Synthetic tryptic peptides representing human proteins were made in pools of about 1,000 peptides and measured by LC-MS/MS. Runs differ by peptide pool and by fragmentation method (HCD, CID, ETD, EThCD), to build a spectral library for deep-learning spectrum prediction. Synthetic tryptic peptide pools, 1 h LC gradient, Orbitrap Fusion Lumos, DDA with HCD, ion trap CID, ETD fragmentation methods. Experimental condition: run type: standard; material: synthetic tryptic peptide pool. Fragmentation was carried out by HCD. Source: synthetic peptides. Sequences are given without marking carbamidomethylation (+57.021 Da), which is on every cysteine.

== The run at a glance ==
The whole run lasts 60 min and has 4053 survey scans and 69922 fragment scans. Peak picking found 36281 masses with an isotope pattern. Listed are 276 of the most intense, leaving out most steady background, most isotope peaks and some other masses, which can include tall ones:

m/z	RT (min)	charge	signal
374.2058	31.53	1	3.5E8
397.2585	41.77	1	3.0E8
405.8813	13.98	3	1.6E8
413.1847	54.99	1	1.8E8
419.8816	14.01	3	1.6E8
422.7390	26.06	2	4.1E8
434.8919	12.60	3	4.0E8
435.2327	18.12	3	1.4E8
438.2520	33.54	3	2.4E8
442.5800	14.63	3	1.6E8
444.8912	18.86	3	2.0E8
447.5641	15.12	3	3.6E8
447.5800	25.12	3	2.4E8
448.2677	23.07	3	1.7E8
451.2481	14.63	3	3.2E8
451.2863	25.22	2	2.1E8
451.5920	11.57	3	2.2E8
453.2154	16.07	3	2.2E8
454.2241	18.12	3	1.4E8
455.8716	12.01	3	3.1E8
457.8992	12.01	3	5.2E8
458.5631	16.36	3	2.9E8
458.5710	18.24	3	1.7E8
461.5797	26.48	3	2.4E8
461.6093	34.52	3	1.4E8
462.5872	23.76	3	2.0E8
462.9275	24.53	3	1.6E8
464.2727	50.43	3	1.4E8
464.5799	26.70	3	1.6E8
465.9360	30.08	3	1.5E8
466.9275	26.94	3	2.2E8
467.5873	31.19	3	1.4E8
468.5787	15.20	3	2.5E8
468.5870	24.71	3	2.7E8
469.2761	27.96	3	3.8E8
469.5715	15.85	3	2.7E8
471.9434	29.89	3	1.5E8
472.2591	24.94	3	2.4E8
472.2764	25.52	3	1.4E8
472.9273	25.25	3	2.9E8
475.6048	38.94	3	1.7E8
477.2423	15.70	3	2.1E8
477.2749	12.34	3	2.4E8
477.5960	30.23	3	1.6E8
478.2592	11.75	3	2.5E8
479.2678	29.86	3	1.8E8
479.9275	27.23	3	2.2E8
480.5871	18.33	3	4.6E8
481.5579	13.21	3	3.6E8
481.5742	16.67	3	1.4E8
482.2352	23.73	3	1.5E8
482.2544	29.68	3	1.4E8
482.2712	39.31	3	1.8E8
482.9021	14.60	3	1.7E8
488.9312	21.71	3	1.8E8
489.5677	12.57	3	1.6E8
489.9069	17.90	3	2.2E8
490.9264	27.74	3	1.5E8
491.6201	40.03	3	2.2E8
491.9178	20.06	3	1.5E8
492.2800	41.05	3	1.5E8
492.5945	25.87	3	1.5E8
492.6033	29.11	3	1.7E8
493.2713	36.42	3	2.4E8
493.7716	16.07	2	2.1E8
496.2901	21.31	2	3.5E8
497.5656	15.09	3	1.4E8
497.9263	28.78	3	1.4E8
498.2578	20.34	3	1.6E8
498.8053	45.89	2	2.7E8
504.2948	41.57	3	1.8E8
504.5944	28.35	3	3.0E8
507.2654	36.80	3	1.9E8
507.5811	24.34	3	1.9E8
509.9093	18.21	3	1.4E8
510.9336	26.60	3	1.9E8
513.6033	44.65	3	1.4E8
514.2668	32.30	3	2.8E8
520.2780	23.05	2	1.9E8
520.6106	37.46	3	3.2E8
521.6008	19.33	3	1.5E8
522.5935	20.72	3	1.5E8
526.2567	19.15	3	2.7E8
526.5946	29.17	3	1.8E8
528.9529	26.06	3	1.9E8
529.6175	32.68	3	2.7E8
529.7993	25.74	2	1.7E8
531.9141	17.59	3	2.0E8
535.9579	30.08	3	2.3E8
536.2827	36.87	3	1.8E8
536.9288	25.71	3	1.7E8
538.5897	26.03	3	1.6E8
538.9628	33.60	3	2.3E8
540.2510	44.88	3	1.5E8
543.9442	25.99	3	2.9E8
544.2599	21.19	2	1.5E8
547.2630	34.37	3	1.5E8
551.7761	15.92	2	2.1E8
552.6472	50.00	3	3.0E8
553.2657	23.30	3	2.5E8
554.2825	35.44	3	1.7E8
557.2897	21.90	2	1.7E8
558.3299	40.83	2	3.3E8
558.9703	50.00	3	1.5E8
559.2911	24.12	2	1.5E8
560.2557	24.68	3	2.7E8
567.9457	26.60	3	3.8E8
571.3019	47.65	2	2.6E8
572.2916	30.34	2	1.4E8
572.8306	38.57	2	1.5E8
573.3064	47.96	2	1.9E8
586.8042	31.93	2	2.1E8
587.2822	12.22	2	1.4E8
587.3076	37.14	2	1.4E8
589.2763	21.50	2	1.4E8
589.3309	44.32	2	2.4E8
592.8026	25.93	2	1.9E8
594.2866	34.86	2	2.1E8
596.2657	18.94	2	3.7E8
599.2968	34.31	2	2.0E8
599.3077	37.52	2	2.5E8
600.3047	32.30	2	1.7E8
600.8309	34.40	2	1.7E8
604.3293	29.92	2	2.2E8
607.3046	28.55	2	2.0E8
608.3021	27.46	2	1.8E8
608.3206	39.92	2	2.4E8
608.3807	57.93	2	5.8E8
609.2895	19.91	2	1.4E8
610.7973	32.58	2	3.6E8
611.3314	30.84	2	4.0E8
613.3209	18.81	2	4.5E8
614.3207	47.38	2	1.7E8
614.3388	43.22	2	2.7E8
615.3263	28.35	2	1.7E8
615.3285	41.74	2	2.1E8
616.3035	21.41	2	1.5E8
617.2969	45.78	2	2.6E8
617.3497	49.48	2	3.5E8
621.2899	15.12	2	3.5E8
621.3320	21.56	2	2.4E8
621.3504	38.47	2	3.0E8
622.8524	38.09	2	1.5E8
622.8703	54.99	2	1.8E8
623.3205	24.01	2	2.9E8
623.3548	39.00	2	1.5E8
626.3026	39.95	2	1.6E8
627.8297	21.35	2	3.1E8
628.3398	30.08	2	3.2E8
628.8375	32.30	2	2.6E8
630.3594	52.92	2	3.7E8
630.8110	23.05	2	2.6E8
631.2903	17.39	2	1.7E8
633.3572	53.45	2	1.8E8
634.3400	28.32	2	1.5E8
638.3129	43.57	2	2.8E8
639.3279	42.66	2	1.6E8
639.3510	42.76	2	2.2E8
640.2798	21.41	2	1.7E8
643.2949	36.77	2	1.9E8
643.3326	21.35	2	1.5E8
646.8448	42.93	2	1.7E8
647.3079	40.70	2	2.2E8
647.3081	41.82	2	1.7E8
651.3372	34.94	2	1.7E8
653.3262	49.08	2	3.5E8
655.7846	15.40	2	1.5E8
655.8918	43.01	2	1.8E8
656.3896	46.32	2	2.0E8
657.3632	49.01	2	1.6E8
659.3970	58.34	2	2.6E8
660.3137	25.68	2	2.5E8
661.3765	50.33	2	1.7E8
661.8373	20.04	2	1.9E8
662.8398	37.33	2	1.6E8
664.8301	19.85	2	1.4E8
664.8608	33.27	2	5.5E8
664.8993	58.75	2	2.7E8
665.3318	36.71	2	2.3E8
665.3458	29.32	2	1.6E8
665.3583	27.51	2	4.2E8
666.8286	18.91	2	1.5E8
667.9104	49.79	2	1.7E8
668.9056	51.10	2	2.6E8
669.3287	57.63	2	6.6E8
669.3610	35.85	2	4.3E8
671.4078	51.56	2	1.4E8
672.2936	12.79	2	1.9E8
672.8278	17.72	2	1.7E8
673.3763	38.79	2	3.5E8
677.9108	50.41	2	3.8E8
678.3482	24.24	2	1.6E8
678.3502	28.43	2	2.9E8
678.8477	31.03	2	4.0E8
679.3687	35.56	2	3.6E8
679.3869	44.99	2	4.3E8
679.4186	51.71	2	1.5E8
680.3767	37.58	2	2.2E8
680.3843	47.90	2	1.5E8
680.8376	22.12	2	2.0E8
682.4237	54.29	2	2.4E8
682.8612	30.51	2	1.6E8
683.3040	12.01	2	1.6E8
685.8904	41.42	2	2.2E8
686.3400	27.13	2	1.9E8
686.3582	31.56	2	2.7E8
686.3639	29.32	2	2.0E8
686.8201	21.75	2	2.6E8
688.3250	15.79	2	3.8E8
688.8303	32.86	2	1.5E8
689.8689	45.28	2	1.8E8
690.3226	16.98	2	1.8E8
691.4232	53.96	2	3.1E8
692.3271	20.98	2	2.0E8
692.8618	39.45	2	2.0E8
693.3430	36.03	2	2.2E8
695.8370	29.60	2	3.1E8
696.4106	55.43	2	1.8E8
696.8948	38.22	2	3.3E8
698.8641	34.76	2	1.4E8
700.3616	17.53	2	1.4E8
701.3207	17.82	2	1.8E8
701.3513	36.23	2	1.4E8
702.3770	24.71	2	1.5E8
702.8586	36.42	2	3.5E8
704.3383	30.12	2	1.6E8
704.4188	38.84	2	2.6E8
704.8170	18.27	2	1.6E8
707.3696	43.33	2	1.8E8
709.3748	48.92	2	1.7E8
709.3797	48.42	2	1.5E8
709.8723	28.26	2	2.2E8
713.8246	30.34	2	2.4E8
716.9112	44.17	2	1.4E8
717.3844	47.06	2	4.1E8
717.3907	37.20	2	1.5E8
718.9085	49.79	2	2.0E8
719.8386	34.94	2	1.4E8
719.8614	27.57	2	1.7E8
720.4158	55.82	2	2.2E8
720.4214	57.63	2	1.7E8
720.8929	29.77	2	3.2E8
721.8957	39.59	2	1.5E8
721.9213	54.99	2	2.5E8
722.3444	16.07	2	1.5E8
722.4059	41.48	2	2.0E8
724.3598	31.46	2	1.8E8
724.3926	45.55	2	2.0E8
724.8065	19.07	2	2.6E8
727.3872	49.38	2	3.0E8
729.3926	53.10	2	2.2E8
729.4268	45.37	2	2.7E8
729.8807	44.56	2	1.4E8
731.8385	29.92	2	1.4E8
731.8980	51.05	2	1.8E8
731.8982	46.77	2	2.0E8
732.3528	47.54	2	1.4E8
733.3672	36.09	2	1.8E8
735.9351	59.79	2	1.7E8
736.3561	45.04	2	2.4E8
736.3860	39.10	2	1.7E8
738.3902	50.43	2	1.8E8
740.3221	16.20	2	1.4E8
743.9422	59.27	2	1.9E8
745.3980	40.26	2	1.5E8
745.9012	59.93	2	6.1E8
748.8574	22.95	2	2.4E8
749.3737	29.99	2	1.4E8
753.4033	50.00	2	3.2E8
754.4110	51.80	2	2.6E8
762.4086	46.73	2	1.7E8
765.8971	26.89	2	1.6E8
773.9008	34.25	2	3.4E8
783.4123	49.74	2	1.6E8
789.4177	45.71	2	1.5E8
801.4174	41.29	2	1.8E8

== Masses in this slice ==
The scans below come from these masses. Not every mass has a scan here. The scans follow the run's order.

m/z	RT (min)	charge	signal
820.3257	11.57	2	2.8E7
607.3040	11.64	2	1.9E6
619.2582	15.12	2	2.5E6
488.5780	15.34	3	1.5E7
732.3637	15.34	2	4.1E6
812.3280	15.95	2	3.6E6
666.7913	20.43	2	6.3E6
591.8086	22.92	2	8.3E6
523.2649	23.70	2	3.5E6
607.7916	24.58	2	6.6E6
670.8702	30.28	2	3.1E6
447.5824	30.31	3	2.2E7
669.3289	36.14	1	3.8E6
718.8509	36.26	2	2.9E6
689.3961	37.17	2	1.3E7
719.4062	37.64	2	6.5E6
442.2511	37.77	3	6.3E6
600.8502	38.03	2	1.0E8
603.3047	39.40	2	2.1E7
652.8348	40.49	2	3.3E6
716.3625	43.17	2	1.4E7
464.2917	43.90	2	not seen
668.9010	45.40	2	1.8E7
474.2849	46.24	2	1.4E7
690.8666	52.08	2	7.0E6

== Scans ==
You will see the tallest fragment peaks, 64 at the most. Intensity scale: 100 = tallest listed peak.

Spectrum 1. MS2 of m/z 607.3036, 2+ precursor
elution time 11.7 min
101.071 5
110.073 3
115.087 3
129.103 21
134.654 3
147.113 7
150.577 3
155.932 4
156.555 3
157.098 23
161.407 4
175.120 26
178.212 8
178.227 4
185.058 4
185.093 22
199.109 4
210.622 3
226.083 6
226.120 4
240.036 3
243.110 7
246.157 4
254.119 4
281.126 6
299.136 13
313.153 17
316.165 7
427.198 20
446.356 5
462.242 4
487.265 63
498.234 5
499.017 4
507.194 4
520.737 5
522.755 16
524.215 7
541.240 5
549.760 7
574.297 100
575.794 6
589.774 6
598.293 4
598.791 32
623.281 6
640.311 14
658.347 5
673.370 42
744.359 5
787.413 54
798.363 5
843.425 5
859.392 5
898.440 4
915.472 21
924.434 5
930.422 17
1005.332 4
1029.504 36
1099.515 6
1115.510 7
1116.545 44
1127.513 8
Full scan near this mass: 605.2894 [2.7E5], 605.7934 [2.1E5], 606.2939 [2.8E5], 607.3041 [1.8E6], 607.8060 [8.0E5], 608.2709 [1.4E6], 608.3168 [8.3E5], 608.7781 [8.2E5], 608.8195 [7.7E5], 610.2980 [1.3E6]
Labelled peaks: 175.120 = y1; 487.265 = y4; 574.297 = y5; 673.370 = y6; 787.413 = y7; 915.472 = y8; 1029.504 = y9; 1116.545 = y10; 185.093 = b2; 299.136 = b3; 427.198 = b4; 541.240 = b5; 640.311 = b6; 898.440 = y8-NH3; 1099.515 = y10-NH3; 281.126 = b3-H2O; 524.215 = b5-NH3; 623.281 = b6-NH3; 157.098 = a2; 598.293 = parent-H2O^2; 598.791 = parent-NH3^2; 243.110 = internal NQ; 313.153 = internal PSQ; 101.071 = Imm-Q
Sequences that fit:
  PSNQNVSPSQR (confidence 0.99)

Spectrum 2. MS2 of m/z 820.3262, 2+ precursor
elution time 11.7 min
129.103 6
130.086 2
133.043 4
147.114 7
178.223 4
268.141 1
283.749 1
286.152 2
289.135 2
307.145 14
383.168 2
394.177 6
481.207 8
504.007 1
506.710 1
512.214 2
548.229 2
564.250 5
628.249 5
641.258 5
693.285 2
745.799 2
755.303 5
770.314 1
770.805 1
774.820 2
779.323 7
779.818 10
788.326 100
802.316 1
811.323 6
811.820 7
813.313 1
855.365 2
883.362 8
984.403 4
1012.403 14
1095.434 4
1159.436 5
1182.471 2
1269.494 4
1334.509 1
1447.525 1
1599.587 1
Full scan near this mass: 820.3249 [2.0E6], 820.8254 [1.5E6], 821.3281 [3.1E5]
Labelled peaks: 147.114 = y1; 307.145 = y2; 394.177 = y3; 481.207 = y4; 628.249 = y5; 286.152 = b2; 383.168 = b3; 512.214 = b4; 641.258 = b5; 755.303 = b6; 883.362 = b7; 1012.403 = b8; 506.710 = b8^2; 1159.436 = b9; 129.103 = y1-H2O; 130.086 = y1-NH3; 289.135 = y2-H2O; 564.250 = y5-CH4SO; 693.285 = y6-CH4SO; 268.141 = b2-H2O; 1095.434 = b9-CH4SO; 1182.471 = b10-CH4SO; 1269.494 = b11-CH4SO; 855.365 = a7; 984.403 = a8; 788.326 = parent-CH4SO^2; 811.323 = parent-H2O^2; 811.820 = parent-NH3^2; 133.043 = Imm-C(cam)
Sequences that fit:
  ERD(-h2o)EENQEM(ox)SSCK (confidence 0.50)
  ERDE(-h2o)ENQEM(ox)SSCK (confidence 0.20)
  ERDEE(-h2o)NQEM(ox)SSCK (confidence 0.15)
Too few site-determining ions to place the modification firmly.

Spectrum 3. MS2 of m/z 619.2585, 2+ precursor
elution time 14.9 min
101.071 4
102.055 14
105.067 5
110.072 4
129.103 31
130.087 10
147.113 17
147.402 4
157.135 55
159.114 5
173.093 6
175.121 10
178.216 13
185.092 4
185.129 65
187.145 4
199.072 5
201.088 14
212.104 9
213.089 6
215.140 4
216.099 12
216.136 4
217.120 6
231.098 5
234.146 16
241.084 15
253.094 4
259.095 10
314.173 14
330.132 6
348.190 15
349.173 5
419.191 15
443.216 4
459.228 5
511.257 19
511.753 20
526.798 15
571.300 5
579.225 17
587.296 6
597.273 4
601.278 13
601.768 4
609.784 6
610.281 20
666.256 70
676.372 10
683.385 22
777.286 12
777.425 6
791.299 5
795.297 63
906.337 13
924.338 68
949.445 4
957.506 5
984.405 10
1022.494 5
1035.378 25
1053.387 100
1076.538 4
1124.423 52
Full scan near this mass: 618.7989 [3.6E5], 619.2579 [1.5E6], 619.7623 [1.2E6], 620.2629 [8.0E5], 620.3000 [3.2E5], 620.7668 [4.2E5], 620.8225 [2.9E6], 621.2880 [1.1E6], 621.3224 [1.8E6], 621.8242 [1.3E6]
Labelled peaks: 419.191 = y3; 579.225 = y4; 666.256 = y5; 795.297 = y6; 924.338 = y7; 1053.387 = y8; 1124.423 = y9; 185.129 = b2; 314.173 = b3; 443.216 = b4; 777.286 = y6-H2O; 906.337 = y7-H2O; 1035.378 = y8-H2O; 157.135 = a2; 173.093 = internal AE-CO; 201.088 = internal AE; 231.098 = internal EE-CO; 241.084 = internal EE-H2O; 259.095 = internal EE; 330.132 = internal AEE; 102.055 = Imm-E
Sequences that fit:
  LAEEESCRED (confidence 0.99)

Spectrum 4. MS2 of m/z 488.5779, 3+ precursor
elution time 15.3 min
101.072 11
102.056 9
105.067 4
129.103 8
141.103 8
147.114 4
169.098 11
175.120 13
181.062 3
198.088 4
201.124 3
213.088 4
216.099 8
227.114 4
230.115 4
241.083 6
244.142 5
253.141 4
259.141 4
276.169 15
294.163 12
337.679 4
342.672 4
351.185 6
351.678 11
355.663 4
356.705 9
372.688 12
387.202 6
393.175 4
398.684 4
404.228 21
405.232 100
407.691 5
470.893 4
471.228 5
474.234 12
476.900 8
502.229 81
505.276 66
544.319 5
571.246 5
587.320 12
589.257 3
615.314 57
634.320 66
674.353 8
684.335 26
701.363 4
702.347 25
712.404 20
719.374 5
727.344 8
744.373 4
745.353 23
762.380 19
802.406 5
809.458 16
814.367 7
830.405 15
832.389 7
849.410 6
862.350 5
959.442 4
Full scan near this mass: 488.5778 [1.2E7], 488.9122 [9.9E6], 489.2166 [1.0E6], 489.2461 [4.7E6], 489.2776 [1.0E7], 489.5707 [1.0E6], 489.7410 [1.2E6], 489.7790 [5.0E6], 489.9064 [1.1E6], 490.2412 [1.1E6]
Labelled peaks: 175.120 = y1; 276.169 = y2; 404.228 = y3; 505.276 = y4; 253.141 = y4^2; 634.320 = y5; 762.380 = y6; 849.410 = y7; 244.142 = b2; 502.229 = b4; 615.314 = b5; 702.347 = b6; 351.678 = b6^2; 830.405 = b7; 959.442 = b8; 259.141 = y2-NH3; 387.202 = y3-NH3; 744.373 = y6-H2O; 745.353 = y6-NH3; 372.688 = y6-H2O^2; 832.389 = y7-NH3; 227.114 = b2-NH3; 684.335 = b6-H2O; 342.672 = b6-H2O^2; 471.228 = b8-H2O^2; 474.234 = a4; 587.320 = a5; 674.353 = a6; 802.406 = a7; 198.088 = internal SQ-H2O; 201.124 = internal LS; 216.099 = internal SQ; 230.115 = internal TQ; 101.072 = Imm-Q; 102.056 = Imm-E
Sequences that fit:
  SREELSQETQTR (confidence 0.99)

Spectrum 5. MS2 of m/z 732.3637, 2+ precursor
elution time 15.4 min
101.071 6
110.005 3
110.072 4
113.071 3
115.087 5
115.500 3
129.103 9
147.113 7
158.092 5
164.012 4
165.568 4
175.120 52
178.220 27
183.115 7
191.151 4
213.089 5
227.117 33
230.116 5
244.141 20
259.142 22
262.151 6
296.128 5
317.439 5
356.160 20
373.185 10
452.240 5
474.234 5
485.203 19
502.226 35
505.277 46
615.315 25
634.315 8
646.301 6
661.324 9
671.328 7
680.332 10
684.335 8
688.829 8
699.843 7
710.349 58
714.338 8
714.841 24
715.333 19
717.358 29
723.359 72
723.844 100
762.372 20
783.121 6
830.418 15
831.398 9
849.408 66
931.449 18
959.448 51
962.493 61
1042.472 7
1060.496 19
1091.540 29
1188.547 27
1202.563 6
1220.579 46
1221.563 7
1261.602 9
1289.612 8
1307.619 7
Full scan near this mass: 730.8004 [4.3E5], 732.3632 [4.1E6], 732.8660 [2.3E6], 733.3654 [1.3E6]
The same neutral mass as scan 4, at another charge and at about the same time. Recurring here: that scan's b5, b7, b8, y1, y4, y5, y6 and y7.
Labelled peaks: 175.120 = y1; 505.277 = y4; 634.315 = y5; 762.372 = y6; 849.408 = y7; 962.493 = y8; 1091.540 = y9; 1220.579 = y10; 688.829 = y11^2; 244.141 = b2; 373.185 = b3; 502.226 = b4; 615.315 = b5; 830.418 = b7; 959.448 = b8; 1060.496 = b9; 1188.547 = b10; 1289.612 = b11; 158.092 = y1-NH3; 259.142 = y2-NH3; 831.398 = y7-H2O; 1202.563 = y10-H2O; 680.332 = y11-NH3^2; 227.117 = b2-NH3; 356.160 = b3-NH3; 485.203 = b4-NH3; 684.335 = b6-H2O; 1042.472 = b9-H2O; 474.234 = a4; 931.449 = a8; 1261.602 = a11; 723.359 = parent-H2O^2; 723.844 = parent-NH3^2; 230.116 = internal TQ; 101.071 = Imm-Q; 1221.563 = y10 isotope
Sequences that fit:
  SREELSQETQTR (confidence 0.99)

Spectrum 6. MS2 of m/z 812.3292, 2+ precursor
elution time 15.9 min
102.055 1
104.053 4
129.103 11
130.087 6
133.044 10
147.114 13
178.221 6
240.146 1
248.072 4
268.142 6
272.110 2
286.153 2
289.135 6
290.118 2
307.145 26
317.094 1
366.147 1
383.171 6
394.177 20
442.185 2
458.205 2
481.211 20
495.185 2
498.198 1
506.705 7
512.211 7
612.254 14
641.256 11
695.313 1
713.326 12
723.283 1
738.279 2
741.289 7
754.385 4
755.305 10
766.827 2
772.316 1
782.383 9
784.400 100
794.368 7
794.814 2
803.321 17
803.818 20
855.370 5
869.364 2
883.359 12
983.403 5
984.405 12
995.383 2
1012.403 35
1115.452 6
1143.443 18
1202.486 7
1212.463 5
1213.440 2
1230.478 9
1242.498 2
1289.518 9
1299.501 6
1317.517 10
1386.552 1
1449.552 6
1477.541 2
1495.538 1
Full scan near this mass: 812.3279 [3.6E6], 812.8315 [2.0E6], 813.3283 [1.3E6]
Labelled peaks: 147.114 = y1; 307.145 = y2; 394.177 = y3; 481.211 = y4; 612.254 = y5; 741.289 = y6; 869.364 = y7; 983.403 = y8; 286.153 = b2; 383.171 = b3; 512.211 = b4; 641.256 = b5; 755.305 = b6; 883.359 = b7; 442.185 = b7^2; 1012.403 = b8; 506.705 = b8^2; 1143.443 = b9; 1230.478 = b10; 1317.517 = b11; 1477.541 = b12; 129.103 = y1-H2O; 130.087 = y1-NH3; 289.135 = y2-H2O; 290.118 = y2-NH3; 723.283 = y6-H2O; 268.142 = b2-H2O; 366.147 = b3-NH3; 495.185 = b4-NH3; 738.279 = b6-NH3; 995.383 = b8-NH3; 498.198 = b8-NH3^2; 1212.463 = b10-H2O; 1213.440 = b10-NH3; 1299.501 = b11-H2O; 102.055 = a1; 855.370 = a7; 984.405 = a8; 1115.452 = a9; 1202.486 = a10; 1289.518 = a11; 1449.552 = a12; 803.321 = parent-H2O^2; 803.818 = parent-NH3^2; 248.072 = internal SC; 104.053 = Imm-M; 133.044 = Imm-C(cam)
Sequences that fit:
  ERD(-h2o)EENQEMSSCK (confidence 0.70)
  ERDE(-h2o)ENQEMSSCK (confidence 0.10)
  E(-h2o)RDEENQEMSSCK (confidence 0.05)
Too few site-determining ions to place the modification firmly.

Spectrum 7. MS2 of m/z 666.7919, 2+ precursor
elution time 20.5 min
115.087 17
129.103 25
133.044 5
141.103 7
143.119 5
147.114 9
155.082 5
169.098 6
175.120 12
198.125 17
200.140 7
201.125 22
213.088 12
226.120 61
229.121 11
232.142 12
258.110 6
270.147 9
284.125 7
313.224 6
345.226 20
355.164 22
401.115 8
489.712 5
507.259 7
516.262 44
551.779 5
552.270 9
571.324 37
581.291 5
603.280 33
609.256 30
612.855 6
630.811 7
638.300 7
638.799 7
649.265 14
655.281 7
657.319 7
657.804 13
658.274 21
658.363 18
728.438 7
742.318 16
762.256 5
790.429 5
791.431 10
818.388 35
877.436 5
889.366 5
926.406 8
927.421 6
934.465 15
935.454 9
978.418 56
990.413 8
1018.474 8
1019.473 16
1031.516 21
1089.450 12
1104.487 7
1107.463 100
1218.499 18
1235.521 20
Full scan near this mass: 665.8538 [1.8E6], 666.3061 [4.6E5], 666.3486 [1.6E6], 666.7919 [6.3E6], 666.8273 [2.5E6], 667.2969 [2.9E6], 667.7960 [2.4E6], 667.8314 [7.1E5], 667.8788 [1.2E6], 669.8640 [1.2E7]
Labelled peaks: 175.120 = y1; 232.142 = y2; 345.226 = y3; 571.324 = y5; 818.388 = y7; 978.418 = y8; 489.712 = y8^2; 1107.463 = y9; 1235.521 = y10; 226.120 = b2; 355.164 = b3; 762.256 = b6; 1089.450 = y9-H2O; 1218.499 = y10-NH3; 609.256 = y10-H2O^2; 198.125 = a2; 658.274 = parent-NH3^2; 258.110 = internal QE; 133.044 = Imm-C(cam)
Sequences that fit:
  PQECCSPELGR (confidence 0.99)

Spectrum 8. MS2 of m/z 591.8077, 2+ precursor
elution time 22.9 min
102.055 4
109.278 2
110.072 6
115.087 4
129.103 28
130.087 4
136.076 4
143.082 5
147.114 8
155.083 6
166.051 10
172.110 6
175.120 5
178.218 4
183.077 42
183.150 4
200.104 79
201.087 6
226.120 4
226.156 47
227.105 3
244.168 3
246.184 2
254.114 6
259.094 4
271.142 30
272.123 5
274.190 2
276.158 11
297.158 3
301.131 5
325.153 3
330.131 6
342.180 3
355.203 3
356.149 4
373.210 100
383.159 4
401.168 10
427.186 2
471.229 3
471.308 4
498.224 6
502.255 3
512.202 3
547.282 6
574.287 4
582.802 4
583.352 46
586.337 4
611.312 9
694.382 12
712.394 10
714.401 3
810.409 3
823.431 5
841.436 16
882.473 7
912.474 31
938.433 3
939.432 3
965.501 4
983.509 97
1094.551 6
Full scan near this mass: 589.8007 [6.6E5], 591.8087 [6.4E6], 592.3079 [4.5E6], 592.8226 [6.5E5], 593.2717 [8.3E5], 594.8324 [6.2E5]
Labelled peaks: 276.158 = y2; 373.210 = y3; 583.352 = y5; 712.394 = y6; 841.436 = y7; 912.474 = y8; 983.509 = y9; 200.104 = b2; 271.142 = b3; 342.180 = b4; 471.229 = b5; 810.409 = b8; 355.203 = y3-H2O; 694.382 = y6-H2O; 823.431 = y7-H2O; 965.501 = y9-H2O; 1094.551 = y10-NH3; 547.282 = y10-H2O^2; 183.077 = b2-NH3; 254.114 = b3-NH3; 325.153 = b4-NH3; 172.110 = a2; 582.802 = parent-H2O^2; 115.087 = internal AA-CO; 143.082 = internal AA; 201.087 = internal AE; 226.156 = internal PK; 227.105 = internal EP; 259.094 = internal EE; 272.123 = internal AAE; 330.131 = internal AEE; 356.149 = internal EEP; 401.168 = internal AAEE; 427.186 = internal AEEP; 102.055 = Imm-E
Sequences that fit:
  AQAAEEPLPKE (confidence 0.99)

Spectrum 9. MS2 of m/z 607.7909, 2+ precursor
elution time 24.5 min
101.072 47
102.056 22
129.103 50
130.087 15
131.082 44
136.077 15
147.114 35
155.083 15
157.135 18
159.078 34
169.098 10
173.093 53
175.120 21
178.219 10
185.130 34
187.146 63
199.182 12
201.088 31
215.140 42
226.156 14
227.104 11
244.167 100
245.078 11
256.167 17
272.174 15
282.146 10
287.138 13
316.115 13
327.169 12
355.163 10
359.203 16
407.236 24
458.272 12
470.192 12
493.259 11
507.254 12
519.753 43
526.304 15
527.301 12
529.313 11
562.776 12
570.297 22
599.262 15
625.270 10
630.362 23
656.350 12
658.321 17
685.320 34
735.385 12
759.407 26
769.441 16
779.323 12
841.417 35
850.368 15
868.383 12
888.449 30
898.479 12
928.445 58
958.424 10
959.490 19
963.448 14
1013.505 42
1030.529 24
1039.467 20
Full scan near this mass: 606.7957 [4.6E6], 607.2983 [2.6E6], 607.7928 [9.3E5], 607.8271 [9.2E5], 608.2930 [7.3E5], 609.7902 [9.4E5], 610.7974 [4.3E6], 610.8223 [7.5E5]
Labelled peaks: 147.114 = y1; 244.167 = y2; 407.236 = y3; 570.297 = y4; 685.320 = y5; 841.417 = y7; 928.445 = y8; 159.078 = b2; 287.138 = b3; 129.103 = y1-H2O; 130.087 = y1-NH3; 226.156 = y2-H2O; 519.753 = y9-H2O^2; 131.082 = a2; 101.072 = Imm-Q; 136.077 = Imm-Y
Sequences that fit:
  SAQSGVDYYPK (confidence 0.99)

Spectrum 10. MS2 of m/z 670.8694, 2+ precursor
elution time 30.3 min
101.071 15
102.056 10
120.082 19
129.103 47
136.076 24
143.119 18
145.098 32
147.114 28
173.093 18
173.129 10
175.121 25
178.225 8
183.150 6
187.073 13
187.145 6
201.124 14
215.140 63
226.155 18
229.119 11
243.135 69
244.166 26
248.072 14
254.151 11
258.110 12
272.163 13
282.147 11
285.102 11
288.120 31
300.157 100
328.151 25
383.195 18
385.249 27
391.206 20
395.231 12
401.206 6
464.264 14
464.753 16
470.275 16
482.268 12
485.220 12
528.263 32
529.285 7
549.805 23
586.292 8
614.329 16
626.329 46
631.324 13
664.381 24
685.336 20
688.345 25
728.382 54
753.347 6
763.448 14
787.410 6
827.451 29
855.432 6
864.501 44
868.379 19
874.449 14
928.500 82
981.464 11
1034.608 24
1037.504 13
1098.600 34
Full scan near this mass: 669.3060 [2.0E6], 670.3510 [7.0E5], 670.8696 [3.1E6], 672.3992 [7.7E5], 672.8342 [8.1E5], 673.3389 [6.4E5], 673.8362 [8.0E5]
Labelled peaks: 147.114 = y1; 244.166 = y2; 391.206 = y3; 528.263 = y4; 728.382 = y6; 827.451 = y7; 928.500 = y8; 464.753 = y8^2; 1098.600 = y10; 549.805 = y10^2; 614.329 = y11^2; 243.135 = b2; 300.157 = b3; 129.103 = y1-H2O; 226.155 = y2-H2O; 464.264 = y4-CH4SO; 664.381 = y6-CH4SO; 763.448 = y7-CH4SO; 864.501 = y8-CH4SO; 1034.608 = y10-CH4SO; 282.147 = b3-H2O; 395.231 = b4-H2O; 215.140 = a2; 272.163 = a3; 173.129 = internal TV-CO; 187.073 = internal EG; 201.124 = internal TV; 285.102 = internal HM(ox); 401.206 = internal EGIT; 485.220 = internal TVHM(ox); 102.056 = Imm-E
Sequences that fit:
  IEGITVTVHM(ox)PK (confidence 0.99)

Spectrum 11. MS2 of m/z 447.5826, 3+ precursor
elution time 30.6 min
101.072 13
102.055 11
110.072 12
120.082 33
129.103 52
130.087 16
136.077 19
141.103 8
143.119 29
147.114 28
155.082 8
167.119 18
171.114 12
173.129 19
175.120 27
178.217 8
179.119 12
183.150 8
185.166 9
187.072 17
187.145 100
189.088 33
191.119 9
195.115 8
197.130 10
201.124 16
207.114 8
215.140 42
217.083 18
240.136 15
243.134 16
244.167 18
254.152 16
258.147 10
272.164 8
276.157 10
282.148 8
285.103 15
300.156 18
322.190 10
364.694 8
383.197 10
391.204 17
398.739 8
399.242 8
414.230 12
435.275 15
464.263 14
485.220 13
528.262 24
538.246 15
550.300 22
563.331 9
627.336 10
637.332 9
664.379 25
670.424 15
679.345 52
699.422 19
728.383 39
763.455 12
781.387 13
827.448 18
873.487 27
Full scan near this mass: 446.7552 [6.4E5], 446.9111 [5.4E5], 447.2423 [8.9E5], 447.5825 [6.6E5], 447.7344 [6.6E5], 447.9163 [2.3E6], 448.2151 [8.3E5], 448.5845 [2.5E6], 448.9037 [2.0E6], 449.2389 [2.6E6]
The same neutral mass as scan 10, at another charge and at about the same time. Recurring here: that scan's b2, b3, y1, y2, y3, y4, y6 and y7.
Labelled peaks: 147.114 = y1; 244.167 = y2; 391.204 = y3; 528.262 = y4; 627.336 = y5; 728.383 = y6; 364.694 = y6^2; 827.448 = y7; 414.230 = y7^2; 243.134 = b2; 300.156 = b3; 129.103 = y1-H2O; 130.087 = y1-NH3; 464.263 = y4-CH4SO; 563.331 = y5-CH4SO; 664.379 = y6-CH4SO; 763.455 = y7-CH4SO; 282.148 = b3-H2O; 215.140 = a2; 272.164 = a3; 485.220 = internal TVHM(ox); 102.055 = Imm-E; 110.072 = Imm-H
Sequences that fit:
  IEGITVTVHM(ox)PK (confidence 0.99)

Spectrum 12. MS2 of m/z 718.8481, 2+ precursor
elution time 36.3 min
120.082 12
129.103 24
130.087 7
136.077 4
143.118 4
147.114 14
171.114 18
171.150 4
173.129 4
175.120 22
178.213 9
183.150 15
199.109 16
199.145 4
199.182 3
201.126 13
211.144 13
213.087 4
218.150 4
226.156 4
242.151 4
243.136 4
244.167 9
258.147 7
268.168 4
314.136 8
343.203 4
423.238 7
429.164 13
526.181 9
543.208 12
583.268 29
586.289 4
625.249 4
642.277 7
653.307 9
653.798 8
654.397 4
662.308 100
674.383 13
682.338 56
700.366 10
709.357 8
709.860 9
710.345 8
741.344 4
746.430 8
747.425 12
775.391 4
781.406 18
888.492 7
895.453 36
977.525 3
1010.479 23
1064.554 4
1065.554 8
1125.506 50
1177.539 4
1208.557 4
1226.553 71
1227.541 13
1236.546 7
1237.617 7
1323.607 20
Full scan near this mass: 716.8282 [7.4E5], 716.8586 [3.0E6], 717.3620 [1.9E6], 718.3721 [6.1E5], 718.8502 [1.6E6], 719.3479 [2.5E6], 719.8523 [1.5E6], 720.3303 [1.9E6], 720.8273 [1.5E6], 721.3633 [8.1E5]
Labelled peaks: 175.120 = y1; 423.238 = y3; 583.268 = y4; 682.338 = y5; 781.406 = y6; 895.453 = y7; 1010.479 = y8; 1125.506 = y9; 1226.553 = y10; 1323.607 = y11; 662.308 = y11^2; 211.144 = b2; 653.307 = y11-H2O^2; 653.798 = y11-NH3^2; 183.150 = a2; 171.114 = internal PT-CO; 171.150 = internal VV-CO; 199.109 = internal PT; 199.145 = internal VV; 314.136 = internal PTD; 429.164 = internal PTDD; 543.208 = internal PTDDN; 642.277 = internal PTDDNV; 120.082 = Imm-F; 1227.541 = y10 isotope
Sequences that fit:
  IPTDDNVVCFTR (confidence 0.99)

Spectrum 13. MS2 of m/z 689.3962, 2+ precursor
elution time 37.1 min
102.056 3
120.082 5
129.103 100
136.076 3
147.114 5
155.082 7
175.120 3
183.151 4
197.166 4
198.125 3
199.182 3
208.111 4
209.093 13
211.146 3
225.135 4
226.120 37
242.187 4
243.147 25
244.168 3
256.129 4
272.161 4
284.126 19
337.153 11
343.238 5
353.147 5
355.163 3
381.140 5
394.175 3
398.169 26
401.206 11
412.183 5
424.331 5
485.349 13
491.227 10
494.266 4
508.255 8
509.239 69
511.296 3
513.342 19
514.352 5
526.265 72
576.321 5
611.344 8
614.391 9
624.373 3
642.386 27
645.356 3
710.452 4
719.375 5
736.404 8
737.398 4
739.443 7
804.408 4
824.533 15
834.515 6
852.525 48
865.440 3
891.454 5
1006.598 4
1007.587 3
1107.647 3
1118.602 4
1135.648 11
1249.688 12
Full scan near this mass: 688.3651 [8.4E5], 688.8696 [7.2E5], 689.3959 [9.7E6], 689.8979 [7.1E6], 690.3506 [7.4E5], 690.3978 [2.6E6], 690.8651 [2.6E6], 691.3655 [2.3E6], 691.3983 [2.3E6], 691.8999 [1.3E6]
Labelled peaks: none
Sequences that fit: unidentified

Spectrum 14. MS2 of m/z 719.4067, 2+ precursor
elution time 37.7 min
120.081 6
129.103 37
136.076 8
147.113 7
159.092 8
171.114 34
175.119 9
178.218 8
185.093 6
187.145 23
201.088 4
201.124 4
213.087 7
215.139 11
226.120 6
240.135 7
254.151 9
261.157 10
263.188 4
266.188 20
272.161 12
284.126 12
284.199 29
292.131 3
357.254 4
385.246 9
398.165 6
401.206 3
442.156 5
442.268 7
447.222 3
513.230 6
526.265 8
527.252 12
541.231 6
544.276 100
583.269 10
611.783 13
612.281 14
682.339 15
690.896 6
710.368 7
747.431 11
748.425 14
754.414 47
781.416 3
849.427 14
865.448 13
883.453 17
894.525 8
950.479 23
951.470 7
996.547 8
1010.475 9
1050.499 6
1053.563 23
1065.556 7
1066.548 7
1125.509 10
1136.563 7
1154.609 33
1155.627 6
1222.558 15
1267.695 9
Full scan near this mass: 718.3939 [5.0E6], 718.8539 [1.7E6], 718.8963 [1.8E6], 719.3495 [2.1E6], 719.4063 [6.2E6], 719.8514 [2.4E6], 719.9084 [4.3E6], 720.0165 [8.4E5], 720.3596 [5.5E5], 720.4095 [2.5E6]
Labelled peaks: 147.113 = y1; 261.157 = y2; 447.222 = y4; 544.276 = y5; 754.414 = y7; 883.453 = y8; 996.547 = y9; 1053.563 = y10; 1154.609 = y11; 1267.695 = y12; 171.114 = b1; 284.199 = b2; 385.246 = b3; 442.268 = b4; 894.525 = b8; 129.103 = y1-H2O; 526.265 = y5-H2O; 527.252 = y5-NH3; 865.448 = y8-H2O; 266.188 = b2-H2O; 357.254 = a3; 187.145 = internal IT-CO; 215.139 = internal IT; 254.151 = internal ITG-H2O; 272.161 = internal ITG; 284.126 = internal PGE; 398.165 = internal PGEN; 401.206 = internal TGIE; 1155.627 = y11 isotope
Sequences that fit:
  (ac)-KITGIEPLPGENK (confidence 0.85)

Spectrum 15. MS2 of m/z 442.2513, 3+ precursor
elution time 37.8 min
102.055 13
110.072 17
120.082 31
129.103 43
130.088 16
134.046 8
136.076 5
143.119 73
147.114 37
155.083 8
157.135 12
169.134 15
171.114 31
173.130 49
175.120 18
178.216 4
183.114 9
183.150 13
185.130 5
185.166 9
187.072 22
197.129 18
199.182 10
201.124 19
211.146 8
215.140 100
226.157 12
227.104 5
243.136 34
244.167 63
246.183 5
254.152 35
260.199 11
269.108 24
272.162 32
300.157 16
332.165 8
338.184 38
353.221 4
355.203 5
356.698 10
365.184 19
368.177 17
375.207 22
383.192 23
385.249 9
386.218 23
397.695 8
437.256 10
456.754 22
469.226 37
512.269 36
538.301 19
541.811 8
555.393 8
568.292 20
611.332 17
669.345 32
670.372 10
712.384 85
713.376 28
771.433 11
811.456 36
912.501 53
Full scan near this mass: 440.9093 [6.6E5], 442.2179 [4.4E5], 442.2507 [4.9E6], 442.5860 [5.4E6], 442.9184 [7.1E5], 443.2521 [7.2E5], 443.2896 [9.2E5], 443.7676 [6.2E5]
Relative to scan 10, this peptide measures about 15.99 Da lighter. Shared peaks include scan 10's b2, b3, y1 and y2. Moved by the same mass: scan 10's y3 to 375.207, y4 to 512.269, y6 to 712.384, y7 to 811.456, y8 to 912.501.
Labelled peaks: 147.114 = y1; 244.167 = y2; 375.207 = y3; 512.269 = y4; 611.332 = y5; 712.384 = y6; 356.698 = y6^2; 811.456 = y7; 912.501 = y8; 456.754 = y8^2; 541.811 = y10^2; 243.136 = b2; 300.157 = b3; 129.103 = y1-H2O; 130.088 = y1-NH3; 226.157 = y2-H2O; 215.140 = a2; 272.162 = a3; 143.119 = internal GI-CO; 171.114 = internal GI; 173.130 = internal TV-CO; 183.114 = internal TV-H2O; 187.072 = internal EG; 201.124 = internal TV; 269.108 = internal HM; 338.184 = internal TVH; 368.177 = internal VHM; 437.256 = internal VTVH; 469.226 = internal TVHM; 102.055 = Imm-E; 110.072 = Imm-H; 713.376 = y6 isotope
Sequences that fit:
  IEGITVTVHMPK (confidence 0.99)

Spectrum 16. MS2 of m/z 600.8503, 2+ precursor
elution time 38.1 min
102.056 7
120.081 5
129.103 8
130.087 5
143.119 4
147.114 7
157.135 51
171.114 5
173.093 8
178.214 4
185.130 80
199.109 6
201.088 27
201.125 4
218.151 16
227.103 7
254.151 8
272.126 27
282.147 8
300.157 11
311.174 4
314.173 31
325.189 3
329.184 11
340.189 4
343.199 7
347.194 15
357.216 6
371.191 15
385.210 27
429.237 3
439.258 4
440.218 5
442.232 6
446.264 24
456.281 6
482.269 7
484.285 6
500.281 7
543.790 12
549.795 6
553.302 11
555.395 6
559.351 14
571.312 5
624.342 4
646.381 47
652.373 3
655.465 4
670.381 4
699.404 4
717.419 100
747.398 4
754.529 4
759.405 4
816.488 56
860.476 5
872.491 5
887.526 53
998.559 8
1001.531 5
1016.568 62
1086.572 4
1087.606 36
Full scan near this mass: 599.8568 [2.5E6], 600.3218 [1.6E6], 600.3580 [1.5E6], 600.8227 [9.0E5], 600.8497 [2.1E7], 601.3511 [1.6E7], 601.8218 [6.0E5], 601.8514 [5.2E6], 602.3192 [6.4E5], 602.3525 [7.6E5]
Labelled peaks: 147.114 = y1; 218.151 = y2; 347.194 = y3; 446.264 = y4; 559.351 = y5; 646.381 = y6; 717.419 = y7; 816.488 = y8; 887.526 = y9; 1016.568 = y10; 1087.606 = y11; 185.130 = b2; 314.173 = b3; 385.210 = b4; 129.103 = y1-H2O; 130.087 = y1-NH3; 201.125 = y2-NH3; 329.184 = y3-H2O; 429.237 = y4-NH3; 699.404 = y7-H2O; 998.559 = y10-H2O; 624.342 = b7-H2O; 157.135 = a2; 357.216 = a4; 143.119 = internal AV-CO; 171.114 = internal AV; 173.093 = internal AE-CO; 201.088 = internal AE; 272.126 = internal AEA; 282.147 = internal EAV-H2O; 300.157 = internal EAV; 371.191 = internal AEAV; 102.056 = Imm-E
Sequences that fit:
  IAEAVASIVEAK (confidence 0.99)

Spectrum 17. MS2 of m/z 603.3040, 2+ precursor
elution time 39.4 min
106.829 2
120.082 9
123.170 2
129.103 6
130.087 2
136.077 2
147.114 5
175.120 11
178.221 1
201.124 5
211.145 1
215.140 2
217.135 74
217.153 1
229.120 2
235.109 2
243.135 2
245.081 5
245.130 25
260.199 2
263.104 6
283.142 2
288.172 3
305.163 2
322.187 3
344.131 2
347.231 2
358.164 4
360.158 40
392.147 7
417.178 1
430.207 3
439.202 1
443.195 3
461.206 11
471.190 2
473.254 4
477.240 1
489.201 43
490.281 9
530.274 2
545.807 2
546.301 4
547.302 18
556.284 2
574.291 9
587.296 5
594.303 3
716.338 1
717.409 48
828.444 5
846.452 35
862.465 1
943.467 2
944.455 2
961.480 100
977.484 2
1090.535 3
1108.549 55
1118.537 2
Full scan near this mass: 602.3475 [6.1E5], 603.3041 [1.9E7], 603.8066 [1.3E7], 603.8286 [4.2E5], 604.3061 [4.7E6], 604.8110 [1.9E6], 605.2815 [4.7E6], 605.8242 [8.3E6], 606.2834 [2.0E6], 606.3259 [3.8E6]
Labelled peaks: 175.120 = y1; 322.187 = y2; 490.281 = y4; 547.302 = y5; 717.409 = y7; 846.452 = y8; 961.480 = y9; 1108.549 = y10; 245.130 = b2; 360.158 = b3; 489.201 = b4; 305.163 = y2-NH3; 473.254 = y4-NH3; 530.274 = y5-NH3; 587.296 = y6-NH3; 828.444 = y8-H2O; 943.467 = y9-H2O; 944.455 = y9-NH3; 1090.535 = y10-H2O; 471.190 = b4-H2O; 217.135 = a2; 461.206 = a4; 594.303 = parent-H2O^2; 215.140 = internal EI-CO; 235.109 = internal FD-CO; 243.135 = internal EI; 245.081 = internal DE; 263.104 = internal FD; 283.142 = internal GGPA; 358.164 = internal DEI; 392.147 = internal FDE; 120.082 = Imm-F
Sequences that fit:
  PFDEIGGPAFR (confidence 0.99)

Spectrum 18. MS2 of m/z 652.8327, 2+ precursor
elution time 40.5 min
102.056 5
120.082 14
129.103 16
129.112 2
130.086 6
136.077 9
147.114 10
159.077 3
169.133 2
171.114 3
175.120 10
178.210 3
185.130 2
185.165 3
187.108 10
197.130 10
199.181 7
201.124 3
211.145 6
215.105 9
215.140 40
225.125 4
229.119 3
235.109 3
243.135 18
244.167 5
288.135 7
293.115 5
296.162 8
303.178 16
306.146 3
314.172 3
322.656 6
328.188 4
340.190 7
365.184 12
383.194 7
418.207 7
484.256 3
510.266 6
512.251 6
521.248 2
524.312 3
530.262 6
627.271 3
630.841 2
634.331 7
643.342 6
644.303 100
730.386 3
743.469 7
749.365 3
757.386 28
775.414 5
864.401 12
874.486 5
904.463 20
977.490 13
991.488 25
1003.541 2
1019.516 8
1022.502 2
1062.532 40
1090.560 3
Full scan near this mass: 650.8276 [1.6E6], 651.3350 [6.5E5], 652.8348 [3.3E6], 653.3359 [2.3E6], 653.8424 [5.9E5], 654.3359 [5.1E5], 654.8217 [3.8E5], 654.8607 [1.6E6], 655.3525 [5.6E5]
Labelled peaks: 175.120 = y1; 303.178 = y3; 418.207 = y4; 644.303 = y6; 322.656 = y6^2; 757.386 = y7; 904.463 = y8; 991.488 = y9; 1062.532 = y10; 243.135 = b2; 314.172 = b3; 627.271 = y6-NH3; 225.125 = b2-H2O; 296.162 = b3-H2O; 383.194 = b4-H2O; 530.262 = b5-H2O; 643.342 = b6-H2O; 102.056 = a1; 215.140 = a2; 159.077 = internal AS; 185.130 = internal IA; 211.145 = internal LP; 235.109 = internal SF; 288.135 = internal ASF-H2O; 306.146 = internal ASF; 340.190 = internal LPE; 120.082 = Imm-F; 129.112 = Imm-R
Sequences that fit:
  EIASFLPEDAGR (confidence 0.99)

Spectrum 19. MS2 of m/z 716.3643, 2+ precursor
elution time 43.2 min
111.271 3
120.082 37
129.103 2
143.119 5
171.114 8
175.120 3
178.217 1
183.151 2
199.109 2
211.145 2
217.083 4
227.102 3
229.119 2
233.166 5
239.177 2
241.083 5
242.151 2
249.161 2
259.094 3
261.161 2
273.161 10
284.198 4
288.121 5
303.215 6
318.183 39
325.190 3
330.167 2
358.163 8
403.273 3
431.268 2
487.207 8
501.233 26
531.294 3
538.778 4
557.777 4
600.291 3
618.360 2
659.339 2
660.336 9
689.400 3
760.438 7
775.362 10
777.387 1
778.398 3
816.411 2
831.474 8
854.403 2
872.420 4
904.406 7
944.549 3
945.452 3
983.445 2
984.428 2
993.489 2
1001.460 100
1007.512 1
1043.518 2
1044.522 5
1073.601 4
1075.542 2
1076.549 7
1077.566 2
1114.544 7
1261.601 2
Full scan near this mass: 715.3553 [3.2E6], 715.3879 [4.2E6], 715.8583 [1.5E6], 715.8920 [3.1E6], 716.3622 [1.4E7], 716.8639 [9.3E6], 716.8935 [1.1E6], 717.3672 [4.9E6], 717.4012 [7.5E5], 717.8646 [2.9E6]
Labelled peaks: 531.294 = y4; 660.336 = y5; 775.362 = y6; 904.406 = y7; 1001.460 = y8; 501.233 = y8^2; 1114.544 = y9; 557.777 = y9^2; 171.114 = b2; 318.183 = b3; 431.268 = b4; 983.445 = y8-H2O; 984.428 = y8-NH3; 143.119 = a2; 403.273 = a4; 183.151 = internal LP-CO; 199.109 = internal PE-CO; 211.145 = internal LP; 227.102 = internal PE; 233.166 = internal LF-CO; 261.161 = internal LF; 120.082 = Imm-F
Sequences that fit:
  GLFLPEDENLRE (confidence 0.99)

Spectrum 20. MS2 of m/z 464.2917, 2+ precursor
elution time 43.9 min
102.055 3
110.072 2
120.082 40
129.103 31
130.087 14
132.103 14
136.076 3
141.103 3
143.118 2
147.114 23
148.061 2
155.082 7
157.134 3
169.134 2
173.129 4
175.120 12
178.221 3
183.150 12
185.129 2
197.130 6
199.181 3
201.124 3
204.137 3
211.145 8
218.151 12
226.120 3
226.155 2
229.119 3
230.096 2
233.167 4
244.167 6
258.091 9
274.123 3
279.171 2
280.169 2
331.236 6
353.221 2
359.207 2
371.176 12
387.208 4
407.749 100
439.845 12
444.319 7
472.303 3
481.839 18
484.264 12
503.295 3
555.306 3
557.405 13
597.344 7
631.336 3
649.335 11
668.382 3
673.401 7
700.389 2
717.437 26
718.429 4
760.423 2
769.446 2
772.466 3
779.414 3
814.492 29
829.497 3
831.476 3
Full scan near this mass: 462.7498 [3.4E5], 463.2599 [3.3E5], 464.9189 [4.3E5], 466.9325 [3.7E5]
Labelled peaks: 147.114 = y1; 218.151 = y2; 331.236 = y3; 444.319 = y4; 557.405 = y5; 717.437 = y6; 814.492 = y7; 407.749 = y7^2; 211.145 = b2; 371.176 = b3; 484.264 = b4; 597.344 = b5; 129.103 = y1-H2O; 130.087 = y1-NH3; 201.124 = y2-NH3; 183.150 = a2; 157.134 = internal LA-CO; 185.129 = internal LA; 230.096 = internal PC-CO; 258.091 = internal PC; 274.123 = internal CL; 387.208 = internal CLL; 668.382 = internal PCLLLA; 718.429 = y6 isotope
Sequences that fit:
  LPCLLLAK (confidence 0.99)

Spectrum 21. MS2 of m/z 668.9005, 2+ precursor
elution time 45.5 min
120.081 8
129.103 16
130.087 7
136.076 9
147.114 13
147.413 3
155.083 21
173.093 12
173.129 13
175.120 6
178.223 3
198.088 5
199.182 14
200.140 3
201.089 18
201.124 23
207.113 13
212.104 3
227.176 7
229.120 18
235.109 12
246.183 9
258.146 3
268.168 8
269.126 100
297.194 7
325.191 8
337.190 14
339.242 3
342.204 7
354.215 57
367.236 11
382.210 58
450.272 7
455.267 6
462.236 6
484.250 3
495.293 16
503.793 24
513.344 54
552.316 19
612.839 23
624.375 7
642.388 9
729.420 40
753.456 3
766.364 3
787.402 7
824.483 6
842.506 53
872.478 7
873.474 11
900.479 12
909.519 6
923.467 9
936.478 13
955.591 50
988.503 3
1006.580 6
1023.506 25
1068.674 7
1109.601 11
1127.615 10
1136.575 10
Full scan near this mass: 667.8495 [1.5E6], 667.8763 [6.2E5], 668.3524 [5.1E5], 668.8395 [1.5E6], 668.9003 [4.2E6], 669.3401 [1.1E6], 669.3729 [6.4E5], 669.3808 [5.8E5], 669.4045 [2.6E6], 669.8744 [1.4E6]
Labelled peaks: 147.114 = y1; 246.183 = y2; 513.344 = y5; 642.388 = y6; 729.420 = y7; 842.506 = y8; 955.591 = y9; 1068.674 = y10; 155.083 = b2; 269.126 = b3; 382.210 = b4; 495.293 = b5; 129.103 = y1-H2O; 130.087 = y1-NH3; 624.375 = y6-H2O; 354.215 = a4; 173.129 = internal LS-CO; 199.182 = internal IL-CO; 201.124 = internal LS; 227.176 = internal IL; 268.168 = internal PGL; 367.236 = internal PGLV
Sequences that fit:
  (+26)-AGNILLSEPGLVK (confidence 0.90)

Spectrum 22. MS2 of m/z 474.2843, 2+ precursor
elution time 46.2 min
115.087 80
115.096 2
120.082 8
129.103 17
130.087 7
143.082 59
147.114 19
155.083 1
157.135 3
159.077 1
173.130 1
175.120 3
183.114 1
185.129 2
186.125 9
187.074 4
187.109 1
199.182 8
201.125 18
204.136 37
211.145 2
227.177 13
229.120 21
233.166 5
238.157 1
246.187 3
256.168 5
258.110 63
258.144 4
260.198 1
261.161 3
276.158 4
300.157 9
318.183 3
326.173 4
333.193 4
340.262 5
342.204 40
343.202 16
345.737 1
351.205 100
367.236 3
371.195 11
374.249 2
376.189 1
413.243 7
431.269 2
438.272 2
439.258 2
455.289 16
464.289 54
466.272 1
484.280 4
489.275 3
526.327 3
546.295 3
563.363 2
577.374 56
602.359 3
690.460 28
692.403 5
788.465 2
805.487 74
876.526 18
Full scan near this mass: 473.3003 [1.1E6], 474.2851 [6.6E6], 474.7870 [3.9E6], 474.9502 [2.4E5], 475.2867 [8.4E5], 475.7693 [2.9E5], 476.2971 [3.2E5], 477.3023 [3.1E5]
Labelled peaks: 147.114 = y1; 204.136 = y2; 351.205 = y3; 464.289 = y4; 577.374 = y5; 690.460 = y6; 345.737 = y6^2; 805.487 = y7; 876.526 = y8; 143.082 = b2; 258.110 = b3; 371.195 = b4; 484.280 = b5; 129.103 = y1-H2O; 130.087 = y1-NH3; 186.125 = y2-H2O; 187.109 = y2-NH3; 333.193 = y3-H2O; 788.465 = y7-NH3; 466.272 = b5-H2O; 115.087 = a2; 343.202 = a4; 159.077 = internal AD-CO; 187.074 = internal AD; 199.182 = internal LL-CO; 201.125 = internal DL-CO; 227.177 = internal LL; 229.120 = internal DL; 233.166 = internal IF-CO; 261.161 = internal IF; 300.157 = internal ADL; 318.183 = internal IFG; 340.262 = internal LLI; 342.204 = internal DLL; 374.249 = internal LIF; 413.243 = internal ADLL; 431.269 = internal LIFG; 455.289 = internal DLLI; 120.082 = Imm-F
Sequences that fit:
  AADLLIFGK (confidence 0.99)

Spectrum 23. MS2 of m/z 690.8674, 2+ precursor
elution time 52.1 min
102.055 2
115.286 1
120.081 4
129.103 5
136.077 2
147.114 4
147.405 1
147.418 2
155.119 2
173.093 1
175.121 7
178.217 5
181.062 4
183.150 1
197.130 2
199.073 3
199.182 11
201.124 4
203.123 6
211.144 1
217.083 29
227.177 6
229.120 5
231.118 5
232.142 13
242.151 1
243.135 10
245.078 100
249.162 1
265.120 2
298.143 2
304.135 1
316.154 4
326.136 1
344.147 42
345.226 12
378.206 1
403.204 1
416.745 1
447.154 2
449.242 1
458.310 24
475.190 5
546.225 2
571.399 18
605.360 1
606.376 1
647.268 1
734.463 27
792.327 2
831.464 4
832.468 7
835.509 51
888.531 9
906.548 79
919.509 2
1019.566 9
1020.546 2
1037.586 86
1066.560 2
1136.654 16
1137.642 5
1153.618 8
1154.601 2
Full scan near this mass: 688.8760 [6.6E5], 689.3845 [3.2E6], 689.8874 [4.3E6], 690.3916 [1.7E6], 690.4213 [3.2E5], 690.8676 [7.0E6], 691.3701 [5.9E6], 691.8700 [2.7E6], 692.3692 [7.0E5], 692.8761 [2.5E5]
Labelled peaks: 175.121 = y1; 232.142 = y2; 345.226 = y3; 458.310 = y4; 571.399 = y5; 734.463 = y6; 835.509 = y7; 906.548 = y8; 1037.586 = y9; 1136.654 = y10; 245.078 = b2; 344.147 = b3; 475.190 = b4; 546.225 = b5; 647.268 = b6; 888.531 = y8-H2O; 1019.566 = y9-H2O; 326.136 = b3-H2O; 792.327 = b7-H2O; 217.083 = a2; 316.154 = a3; 173.093 = internal AT; 199.182 = internal IL-CO; 201.124 = internal EV-CO; 203.123 = internal VM-CO; 227.177 = internal IL; 229.120 = internal EV; 231.118 = internal VM; 265.120 = internal TY; 304.135 = internal MAT; 378.206 = internal TYI; 403.204 = internal VMAT; 449.242 = internal ATYI; 102.055 = Imm-E; 136.077 = Imm-Y; 1137.642 = y10 isotope
Sequences that fit:
  DEVMATYILLGR (confidence 0.99)

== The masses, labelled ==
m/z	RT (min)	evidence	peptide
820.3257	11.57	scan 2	ERD(-h2o)EENQEM(ox)SSCK (site uncertain)
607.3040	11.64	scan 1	PSNQNVSPSQR
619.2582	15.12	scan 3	LAEEESCRED
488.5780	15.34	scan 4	SREELSQETQTR
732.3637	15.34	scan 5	SREELSQETQTR
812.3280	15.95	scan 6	ERD(-h2o)EENQEMSSCK (site uncertain)
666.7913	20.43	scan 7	PQECCSPELGR
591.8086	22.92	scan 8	AQAAEEPLPKE
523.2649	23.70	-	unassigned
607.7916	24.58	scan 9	SAQSGVDYYPK
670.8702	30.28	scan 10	IEGITVTVHM(ox)PK
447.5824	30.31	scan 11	IEGITVTVHM(ox)PK
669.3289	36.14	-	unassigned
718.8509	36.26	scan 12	IPTDDNVVCFTR
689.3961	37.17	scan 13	unassigned
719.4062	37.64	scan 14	(ac)-KITGIEPLPGENK
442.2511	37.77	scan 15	IEGITVTVHMPK
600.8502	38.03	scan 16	IAEAVASIVEAK
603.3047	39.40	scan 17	PFDEIGGPAFR
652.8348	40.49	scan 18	EIASFLPEDAGR
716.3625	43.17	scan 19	GLFLPEDENLRE
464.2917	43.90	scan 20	LPCLLLAK
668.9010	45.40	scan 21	(+26)-AGNILLSEPGLVK
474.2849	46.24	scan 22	AADLLIFGK
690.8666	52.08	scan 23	DEVMATYILLGR